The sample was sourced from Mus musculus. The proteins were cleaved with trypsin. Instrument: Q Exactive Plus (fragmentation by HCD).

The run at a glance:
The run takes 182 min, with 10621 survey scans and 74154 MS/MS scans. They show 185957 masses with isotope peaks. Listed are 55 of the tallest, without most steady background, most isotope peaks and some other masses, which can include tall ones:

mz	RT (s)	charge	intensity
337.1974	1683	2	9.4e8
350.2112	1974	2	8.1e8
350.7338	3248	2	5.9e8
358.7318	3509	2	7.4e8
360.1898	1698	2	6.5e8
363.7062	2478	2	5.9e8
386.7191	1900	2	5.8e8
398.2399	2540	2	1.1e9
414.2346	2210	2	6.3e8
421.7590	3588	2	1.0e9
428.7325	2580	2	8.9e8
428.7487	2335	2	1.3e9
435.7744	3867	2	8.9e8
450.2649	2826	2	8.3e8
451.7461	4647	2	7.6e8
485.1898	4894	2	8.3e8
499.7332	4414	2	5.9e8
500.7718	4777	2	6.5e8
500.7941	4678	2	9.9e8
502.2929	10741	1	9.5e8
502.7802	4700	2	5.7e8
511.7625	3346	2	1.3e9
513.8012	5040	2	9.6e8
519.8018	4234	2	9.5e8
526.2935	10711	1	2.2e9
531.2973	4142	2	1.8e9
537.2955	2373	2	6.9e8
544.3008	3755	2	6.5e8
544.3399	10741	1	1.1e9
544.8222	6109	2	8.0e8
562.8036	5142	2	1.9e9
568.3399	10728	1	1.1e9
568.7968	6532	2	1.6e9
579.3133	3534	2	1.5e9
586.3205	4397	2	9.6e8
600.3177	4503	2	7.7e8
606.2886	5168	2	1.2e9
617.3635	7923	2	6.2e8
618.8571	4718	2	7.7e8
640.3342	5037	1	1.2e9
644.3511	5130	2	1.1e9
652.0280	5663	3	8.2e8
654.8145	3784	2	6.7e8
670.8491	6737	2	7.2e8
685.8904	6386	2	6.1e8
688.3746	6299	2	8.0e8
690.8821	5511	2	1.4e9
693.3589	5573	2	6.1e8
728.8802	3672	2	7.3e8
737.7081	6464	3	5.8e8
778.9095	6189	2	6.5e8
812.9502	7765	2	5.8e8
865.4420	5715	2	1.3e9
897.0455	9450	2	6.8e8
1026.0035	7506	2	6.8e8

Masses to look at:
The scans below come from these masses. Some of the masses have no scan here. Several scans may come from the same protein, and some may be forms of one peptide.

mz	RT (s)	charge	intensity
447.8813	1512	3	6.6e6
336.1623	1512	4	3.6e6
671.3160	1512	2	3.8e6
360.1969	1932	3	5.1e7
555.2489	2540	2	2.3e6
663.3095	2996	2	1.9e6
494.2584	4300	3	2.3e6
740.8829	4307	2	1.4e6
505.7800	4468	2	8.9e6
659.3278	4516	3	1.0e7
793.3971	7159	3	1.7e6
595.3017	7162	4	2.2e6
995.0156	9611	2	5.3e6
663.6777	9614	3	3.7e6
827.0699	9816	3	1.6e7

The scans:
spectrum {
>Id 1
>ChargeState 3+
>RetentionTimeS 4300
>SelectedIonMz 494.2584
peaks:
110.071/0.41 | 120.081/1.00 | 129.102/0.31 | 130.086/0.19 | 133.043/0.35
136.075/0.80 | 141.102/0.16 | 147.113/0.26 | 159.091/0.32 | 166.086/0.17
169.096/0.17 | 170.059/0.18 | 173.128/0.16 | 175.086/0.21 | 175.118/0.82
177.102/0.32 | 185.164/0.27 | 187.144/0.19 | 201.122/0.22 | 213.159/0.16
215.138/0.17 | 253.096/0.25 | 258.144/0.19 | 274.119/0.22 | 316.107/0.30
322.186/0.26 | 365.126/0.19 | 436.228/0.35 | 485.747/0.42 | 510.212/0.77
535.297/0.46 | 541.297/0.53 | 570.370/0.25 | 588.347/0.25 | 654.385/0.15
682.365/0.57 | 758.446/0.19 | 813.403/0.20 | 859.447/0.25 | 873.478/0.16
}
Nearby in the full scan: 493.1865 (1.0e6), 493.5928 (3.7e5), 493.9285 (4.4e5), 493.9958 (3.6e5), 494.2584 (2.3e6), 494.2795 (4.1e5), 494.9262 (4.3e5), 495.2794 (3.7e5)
Labelled peaks:
120.08	imm. F
175.12	y1
682.37	y5
535.30	y4
436.23	y3
322.19	y2
141.10	b2-H2O++
Candidate sequences:
#1 [+57.0215]-LKENQEFVNFR: 45%
#2 LK[+57.0215]ENQEFVNFR: 15%
Localization is not certain.

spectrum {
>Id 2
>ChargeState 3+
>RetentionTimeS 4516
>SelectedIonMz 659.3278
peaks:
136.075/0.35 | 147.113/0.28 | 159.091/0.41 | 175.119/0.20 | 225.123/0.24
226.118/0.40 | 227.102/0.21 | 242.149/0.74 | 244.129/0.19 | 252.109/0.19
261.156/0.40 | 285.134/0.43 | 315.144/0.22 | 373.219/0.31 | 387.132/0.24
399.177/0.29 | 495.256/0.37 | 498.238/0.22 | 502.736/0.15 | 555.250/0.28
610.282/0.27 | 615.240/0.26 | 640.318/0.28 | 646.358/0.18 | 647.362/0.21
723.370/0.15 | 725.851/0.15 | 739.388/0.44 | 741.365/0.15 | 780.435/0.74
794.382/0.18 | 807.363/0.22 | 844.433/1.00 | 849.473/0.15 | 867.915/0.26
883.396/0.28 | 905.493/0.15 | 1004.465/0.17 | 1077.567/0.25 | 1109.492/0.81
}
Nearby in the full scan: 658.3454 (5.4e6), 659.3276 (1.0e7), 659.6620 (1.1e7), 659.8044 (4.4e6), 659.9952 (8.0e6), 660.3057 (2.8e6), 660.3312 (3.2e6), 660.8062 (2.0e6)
Labelled peaks:
1109.49	y9
242.15	b2
739.39	b6
285.13	int. FH
261.16	y2
495.26	y4
136.08	imm. Y
399.18	int. FHN
555.25	y9++
883.40	y7
147.11	y1
640.32	b5
610.28	y5
867.92	y14++
615.24	int. PEC[+57.0215]LD
225.12	b2-NH3
387.13	int. PEC[+57.0215]
227.10	int. PE
252.11	int. HN
244.13	y2-NH3
794.38	y13++
725.85	y12++
723.37	y6
849.47	b7-H2O
741.37	b12++
Candidate sequences:
#1 LQFHNVKPEC[+57.0215]LDAYNK: 99%

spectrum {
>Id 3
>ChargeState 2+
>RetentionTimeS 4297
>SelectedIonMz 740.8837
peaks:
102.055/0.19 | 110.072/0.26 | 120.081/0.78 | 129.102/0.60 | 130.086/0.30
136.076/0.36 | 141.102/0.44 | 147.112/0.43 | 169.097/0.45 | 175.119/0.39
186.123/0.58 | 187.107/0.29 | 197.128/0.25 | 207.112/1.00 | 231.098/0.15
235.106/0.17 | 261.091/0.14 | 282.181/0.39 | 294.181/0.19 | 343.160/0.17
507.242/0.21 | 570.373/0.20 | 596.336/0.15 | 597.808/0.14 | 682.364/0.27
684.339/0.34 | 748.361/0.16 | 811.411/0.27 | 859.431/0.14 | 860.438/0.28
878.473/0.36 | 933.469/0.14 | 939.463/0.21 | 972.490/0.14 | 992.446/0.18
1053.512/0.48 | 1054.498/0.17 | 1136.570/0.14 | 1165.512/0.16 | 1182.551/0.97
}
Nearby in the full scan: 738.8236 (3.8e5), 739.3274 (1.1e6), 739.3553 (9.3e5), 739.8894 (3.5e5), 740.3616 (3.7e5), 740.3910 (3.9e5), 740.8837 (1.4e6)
Labelled peaks:
1182.55	y9
120.08	imm. F
1053.51	y8
175.12	y1
282.18	b2-NH3
684.34	y10++
811.41	y6
682.36	y5
939.46	y7
102.06	imm. E
1165.51	y9-NH3
Candidate sequences:
#1 LK[+57.0215]ENQEFVNFR: 70%

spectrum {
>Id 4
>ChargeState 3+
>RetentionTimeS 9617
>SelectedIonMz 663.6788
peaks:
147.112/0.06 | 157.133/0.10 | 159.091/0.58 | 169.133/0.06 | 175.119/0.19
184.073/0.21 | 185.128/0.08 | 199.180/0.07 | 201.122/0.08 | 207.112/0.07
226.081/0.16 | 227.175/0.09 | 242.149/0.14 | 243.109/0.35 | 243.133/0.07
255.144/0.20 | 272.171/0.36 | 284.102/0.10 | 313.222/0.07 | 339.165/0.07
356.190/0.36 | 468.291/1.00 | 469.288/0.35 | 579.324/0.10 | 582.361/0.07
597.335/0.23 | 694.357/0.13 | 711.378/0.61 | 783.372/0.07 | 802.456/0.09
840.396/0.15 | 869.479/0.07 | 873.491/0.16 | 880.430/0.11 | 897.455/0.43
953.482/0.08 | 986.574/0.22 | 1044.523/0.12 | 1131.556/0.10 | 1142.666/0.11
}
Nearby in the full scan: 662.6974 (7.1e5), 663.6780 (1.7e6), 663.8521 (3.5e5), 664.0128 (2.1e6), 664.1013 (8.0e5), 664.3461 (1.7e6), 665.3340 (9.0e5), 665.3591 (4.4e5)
Labelled peaks:
468.29	y4
711.38	y6
159.09	imm. W
897.46	y7
272.17	y2
356.19	b3
243.11	b2
597.34	y5
255.14	y2-NH3
175.12	y1
226.08	b2-NH3
242.15	int. QL
1044.52	y8
880.43	y7-NH3
1131.56	y9
579.32	y5-H2O
227.18	int. LL
339.17	b3-NH3
199.18	int. LL-CO
243.13	int. LE
582.36	b5
Candidate sequences:
#1 NQLLLEFSFWNEPVPR: 99%

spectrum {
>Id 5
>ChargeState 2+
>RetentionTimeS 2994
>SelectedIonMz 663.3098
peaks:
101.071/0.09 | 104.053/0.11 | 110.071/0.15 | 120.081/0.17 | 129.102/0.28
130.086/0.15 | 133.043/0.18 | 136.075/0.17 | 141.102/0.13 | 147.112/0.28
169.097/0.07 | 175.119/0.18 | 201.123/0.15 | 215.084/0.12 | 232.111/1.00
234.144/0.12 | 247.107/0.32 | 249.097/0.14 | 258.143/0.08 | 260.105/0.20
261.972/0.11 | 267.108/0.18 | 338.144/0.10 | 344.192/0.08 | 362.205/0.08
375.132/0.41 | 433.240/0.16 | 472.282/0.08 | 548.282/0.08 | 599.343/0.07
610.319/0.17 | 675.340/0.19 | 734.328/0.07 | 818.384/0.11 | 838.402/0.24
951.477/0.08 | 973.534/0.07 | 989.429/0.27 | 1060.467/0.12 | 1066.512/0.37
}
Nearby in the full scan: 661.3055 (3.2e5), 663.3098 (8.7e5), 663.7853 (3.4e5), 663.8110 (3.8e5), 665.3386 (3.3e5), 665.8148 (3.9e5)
Labelled peaks:
232.11	a2
375.13	b3
1066.51	y9
129.10	y1-H2O
147.11	y1
838.40	y7
260.11	b2
675.34	y6
133.04	a1
136.08	imm. Y
433.24	y4
130.09	y1-NH3
234.14	y2
101.07	imm. Q
362.21	y3
344.19	y3-H2O
Candidate sequences:
#1 C[+57.0215]VDLYNQAQSK: 99%

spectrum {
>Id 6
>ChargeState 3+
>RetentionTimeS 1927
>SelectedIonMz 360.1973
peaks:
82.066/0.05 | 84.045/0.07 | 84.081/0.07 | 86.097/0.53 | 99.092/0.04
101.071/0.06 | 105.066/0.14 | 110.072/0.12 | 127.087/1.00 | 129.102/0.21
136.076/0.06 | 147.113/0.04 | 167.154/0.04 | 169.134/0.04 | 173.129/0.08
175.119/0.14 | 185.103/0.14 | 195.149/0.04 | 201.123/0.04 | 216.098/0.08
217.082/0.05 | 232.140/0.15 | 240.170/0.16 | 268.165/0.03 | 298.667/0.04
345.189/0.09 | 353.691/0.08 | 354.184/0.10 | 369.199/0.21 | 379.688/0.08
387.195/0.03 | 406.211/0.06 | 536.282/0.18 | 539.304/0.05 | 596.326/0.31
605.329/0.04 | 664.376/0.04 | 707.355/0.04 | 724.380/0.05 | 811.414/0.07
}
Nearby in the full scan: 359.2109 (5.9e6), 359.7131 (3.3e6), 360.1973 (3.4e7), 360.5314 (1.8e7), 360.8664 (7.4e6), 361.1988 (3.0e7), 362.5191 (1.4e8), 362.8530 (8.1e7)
Labelled peaks: none
Candidate sequences: no peptide assigned

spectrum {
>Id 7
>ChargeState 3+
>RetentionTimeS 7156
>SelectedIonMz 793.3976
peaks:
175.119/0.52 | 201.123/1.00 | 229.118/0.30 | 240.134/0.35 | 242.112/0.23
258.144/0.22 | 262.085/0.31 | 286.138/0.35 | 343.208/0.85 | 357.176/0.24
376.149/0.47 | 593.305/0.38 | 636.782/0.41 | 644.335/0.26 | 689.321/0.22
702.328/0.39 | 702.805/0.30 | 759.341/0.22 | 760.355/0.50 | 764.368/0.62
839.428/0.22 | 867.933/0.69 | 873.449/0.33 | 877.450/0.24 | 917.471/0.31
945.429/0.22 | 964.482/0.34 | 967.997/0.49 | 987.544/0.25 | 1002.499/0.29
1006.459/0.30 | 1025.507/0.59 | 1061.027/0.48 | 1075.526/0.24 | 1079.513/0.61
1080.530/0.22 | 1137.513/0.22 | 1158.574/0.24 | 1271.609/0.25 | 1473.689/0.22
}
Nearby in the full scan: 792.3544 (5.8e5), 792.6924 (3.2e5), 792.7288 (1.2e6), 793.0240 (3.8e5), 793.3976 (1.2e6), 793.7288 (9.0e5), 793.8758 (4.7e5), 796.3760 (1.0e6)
Labelled peaks:
867.93	y15++
1025.51	y18++
175.12	y1
968.00	y17++
1061.03	y19++
240.13	b3-H2O
873.45	y7
917.47	y16++
1002.50	y8
1271.61	y11
258.14	b3
839.43	y14++
Candidate sequences:
#1 GSLADTVGHLRPGDEVLEWNGR: 90%

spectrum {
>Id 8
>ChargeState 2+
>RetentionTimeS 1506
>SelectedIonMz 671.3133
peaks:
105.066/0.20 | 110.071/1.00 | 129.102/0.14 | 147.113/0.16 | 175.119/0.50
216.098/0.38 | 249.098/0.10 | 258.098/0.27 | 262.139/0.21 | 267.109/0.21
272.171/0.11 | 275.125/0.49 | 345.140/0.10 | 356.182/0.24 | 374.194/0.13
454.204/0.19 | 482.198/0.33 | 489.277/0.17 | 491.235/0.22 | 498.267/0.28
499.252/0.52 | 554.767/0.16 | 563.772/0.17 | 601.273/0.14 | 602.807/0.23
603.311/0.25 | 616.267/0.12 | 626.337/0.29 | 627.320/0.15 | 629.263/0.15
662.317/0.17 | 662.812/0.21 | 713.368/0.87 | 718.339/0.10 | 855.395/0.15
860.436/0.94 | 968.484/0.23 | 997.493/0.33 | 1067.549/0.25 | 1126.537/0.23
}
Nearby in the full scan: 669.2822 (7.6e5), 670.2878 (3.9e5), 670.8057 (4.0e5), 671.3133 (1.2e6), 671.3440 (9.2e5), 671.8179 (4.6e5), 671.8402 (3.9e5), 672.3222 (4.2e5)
Labelled peaks:
110.07	imm. H
860.44	y7
713.37	y6
499.25	y8++
175.12	y1
216.10	b2
997.49	y8
482.20	b4
626.34	y5
1126.54	y9
267.11	int. EH
454.20	a4
662.32	prec-H2O++
563.77	y9++
489.28	y4
554.77	y9-H2O++
629.26	b5
601.27	a5
345.14	b3
249.10	int. EH-H2O
Candidate sequences:
#1 SQEHFSHNTVR: 90%
Likely interfering peptide: HHVLHDQNVDK (2+, m/z 671.34): y1 147.11, y2 262.14, b2 275.13, b3 374.19, y5 603.31, y6 718.34, y7 855.40, y8 968.48, y9 1067.55

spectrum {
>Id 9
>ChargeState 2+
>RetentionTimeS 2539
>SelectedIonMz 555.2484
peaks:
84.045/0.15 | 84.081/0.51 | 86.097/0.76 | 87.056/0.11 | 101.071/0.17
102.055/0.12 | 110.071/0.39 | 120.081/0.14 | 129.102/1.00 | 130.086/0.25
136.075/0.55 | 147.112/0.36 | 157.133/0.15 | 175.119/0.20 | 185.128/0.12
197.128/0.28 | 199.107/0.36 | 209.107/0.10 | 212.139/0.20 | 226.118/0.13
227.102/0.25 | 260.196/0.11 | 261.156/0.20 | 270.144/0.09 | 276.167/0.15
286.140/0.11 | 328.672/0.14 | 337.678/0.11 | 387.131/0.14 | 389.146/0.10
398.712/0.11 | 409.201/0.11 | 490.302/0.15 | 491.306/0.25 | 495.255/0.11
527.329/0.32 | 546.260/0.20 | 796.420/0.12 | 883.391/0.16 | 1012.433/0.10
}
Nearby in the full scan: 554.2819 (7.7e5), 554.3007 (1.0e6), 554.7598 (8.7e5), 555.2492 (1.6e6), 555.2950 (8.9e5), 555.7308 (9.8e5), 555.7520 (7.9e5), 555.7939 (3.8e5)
Compared with scan 2, the neutral mass is about 866.48 Da lighter. Recurring here: scan 2's y1, y2, y4 and y7.
Labelled peaks:
129.10	y1-H2O
86.10	imm. L/I
136.08	imm. Y
84.08	imm. K-NH3
199.11	a2
147.11	y1
130.09	y1-NH3
227.10	b2
261.16	y2
883.39	y7
84.05	imm. E-H2O
387.13	b3
102.06	imm. E
495.26	y4
87.06	imm. N
389.15	int. C[+57.0215]LD
1012.43	y8
Candidate sequences:
#1 PEC[+57.0215]LDAYNK: 99%

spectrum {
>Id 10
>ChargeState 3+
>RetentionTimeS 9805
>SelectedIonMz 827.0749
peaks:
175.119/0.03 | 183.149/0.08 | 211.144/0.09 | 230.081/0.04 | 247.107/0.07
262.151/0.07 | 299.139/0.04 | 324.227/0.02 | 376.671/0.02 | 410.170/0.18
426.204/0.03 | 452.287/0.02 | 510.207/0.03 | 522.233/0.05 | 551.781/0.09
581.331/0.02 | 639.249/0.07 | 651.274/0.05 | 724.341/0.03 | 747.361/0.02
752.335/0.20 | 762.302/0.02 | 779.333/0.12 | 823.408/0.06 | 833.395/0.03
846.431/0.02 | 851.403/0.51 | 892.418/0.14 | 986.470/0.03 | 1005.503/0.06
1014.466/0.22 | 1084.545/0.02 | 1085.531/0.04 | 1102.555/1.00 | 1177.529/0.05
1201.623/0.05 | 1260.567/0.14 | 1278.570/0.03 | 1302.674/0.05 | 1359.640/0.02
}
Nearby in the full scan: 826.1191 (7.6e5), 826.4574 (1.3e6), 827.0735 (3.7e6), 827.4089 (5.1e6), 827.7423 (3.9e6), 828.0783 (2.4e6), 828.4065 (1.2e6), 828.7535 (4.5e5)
Labelled peaks:
1102.56	y9
851.40	b7
1014.47	b8
752.34	b6
892.42	y7
1260.57	b10-H2O
779.33	y6
211.14	int. PL
551.78	y9++
183.15	int. PL-CO
262.15	y2
639.25	b5
1005.50	y8
823.41	a7
651.27	y5
522.23	y4
1302.67	y11
1201.62	y10
1177.53	b9
1085.53	y9-NH3
426.20	b7++
724.34	a6
1278.57	b10
986.47	a8
175.12	y1
833.40	b7-H2O
510.21	b4
1359.64	b11-H2O
762.30	y6-NH3
324.23	int. PLI
581.33	int. PLIQE
452.29	int. PLIQ
1084.55	y9-H2O
376.67	b6++
Candidate sequences:
#1 HGWEELVYYTVPLIQEMESR: 90%

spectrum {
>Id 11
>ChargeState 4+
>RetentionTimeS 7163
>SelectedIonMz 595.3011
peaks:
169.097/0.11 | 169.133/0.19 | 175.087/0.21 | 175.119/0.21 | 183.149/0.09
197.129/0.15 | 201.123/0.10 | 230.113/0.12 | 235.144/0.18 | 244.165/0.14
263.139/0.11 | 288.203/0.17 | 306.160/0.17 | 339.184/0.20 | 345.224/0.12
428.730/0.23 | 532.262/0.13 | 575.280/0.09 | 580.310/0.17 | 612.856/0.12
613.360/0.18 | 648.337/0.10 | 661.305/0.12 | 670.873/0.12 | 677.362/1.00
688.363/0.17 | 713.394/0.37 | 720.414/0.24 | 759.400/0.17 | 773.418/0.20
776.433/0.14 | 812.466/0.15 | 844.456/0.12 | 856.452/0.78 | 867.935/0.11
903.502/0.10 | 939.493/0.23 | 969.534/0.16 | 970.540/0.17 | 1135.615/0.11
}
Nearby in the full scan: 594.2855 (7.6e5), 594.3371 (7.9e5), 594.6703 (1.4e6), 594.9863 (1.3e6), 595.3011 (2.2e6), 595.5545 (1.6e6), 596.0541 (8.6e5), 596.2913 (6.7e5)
Labelled peaks:
175.12	y1
532.26	y4
661.31	y5
867.94	y15++
Candidate sequences:
#1 GSLADTVGHLRPGDEVLEWNGR: 60%
Likely interfering peptide: RTGAIVDVPVGEELLGR (3+, m/z 594.34): y3 345.22, b7 713.39, y7 773.42, b8 812.47, y9 969.53

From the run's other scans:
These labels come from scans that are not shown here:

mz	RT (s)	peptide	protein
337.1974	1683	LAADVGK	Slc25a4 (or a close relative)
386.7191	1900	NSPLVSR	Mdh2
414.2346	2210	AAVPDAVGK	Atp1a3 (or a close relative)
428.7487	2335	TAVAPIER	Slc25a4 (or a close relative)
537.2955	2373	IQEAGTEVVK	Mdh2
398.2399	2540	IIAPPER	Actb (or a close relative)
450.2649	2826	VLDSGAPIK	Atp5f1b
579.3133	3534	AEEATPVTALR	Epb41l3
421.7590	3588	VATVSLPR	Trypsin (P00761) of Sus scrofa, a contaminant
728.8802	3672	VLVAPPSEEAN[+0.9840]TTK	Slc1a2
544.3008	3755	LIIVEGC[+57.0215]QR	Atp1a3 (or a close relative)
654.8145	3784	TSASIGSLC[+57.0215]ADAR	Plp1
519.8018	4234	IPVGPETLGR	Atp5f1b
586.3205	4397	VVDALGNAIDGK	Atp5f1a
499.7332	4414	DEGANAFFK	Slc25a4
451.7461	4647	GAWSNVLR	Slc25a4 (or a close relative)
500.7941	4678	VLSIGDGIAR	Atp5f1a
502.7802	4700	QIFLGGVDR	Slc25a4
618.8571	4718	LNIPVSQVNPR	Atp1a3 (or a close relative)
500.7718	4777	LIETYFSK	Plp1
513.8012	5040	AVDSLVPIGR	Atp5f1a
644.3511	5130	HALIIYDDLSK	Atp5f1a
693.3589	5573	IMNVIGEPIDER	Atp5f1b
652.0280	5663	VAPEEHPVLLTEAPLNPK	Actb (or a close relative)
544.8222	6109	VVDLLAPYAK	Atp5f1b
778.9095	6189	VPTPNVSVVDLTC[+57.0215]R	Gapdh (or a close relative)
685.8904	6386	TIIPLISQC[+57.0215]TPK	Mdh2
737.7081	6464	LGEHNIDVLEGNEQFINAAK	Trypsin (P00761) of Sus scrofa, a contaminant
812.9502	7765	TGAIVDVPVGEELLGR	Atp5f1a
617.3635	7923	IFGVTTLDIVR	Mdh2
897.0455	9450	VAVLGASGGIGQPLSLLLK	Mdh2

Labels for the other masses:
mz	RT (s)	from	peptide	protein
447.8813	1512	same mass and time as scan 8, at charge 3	SQEHFSHNTVR	Ppp3cb
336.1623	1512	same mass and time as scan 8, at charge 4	SQEHFSHNTVR	Ppp3cb
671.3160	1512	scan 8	SQEHFSHNTVR	Ppp3cb
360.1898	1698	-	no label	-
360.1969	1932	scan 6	no label	-
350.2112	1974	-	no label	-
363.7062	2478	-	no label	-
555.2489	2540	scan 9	PEC[+57.0215]LDAYNK	Nipsnap2
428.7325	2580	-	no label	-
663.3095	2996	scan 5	C[+57.0215]VDLYNQAQSK	Gas7
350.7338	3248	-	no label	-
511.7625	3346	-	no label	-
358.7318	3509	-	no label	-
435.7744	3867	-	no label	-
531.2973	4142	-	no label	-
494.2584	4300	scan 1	[+57.0215]-LKENQEFVNFR (only a guess)	Nipsnap2, if the peptide is right
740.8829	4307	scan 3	LK[+57.0215]ENQEFVNFR (uncertain)	Nipsnap2, if the peptide is right
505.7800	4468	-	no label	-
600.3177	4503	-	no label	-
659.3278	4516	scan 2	LQFHNVKPEC[+57.0215]LDAYNK	Nipsnap2
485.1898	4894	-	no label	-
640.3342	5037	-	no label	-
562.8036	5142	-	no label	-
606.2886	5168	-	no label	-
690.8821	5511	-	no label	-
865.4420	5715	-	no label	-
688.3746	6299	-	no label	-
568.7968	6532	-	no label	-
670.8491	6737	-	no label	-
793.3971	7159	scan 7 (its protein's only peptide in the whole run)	GSLADTVGHLRPGDEVLEWNGR	Rims2 (rests on one peptide)
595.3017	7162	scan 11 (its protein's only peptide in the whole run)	GSLADTVGHLRPGDEVLEWNGR (uncertain)	Rims2, if the peptide is right (rests on one peptide)
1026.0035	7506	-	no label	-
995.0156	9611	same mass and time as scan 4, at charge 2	NQLLLEFSFWNEPVPR	Nipsnap2
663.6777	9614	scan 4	NQLLLEFSFWNEPVPR	Nipsnap2
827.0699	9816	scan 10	HGWEELVYYTVPLIQEMESR	Nipsnap2
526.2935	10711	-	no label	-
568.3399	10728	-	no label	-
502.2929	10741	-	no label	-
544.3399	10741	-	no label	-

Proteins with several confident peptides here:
- Scans 2, 4, 9 and 10: 4 peptides of Protein NipSnap homolog 2 (Nipsnap2, O55126). These scans cover residues 71-86, 161-176 and 251-270 of its 281 residues. Scans 1 and 3 may belong here too.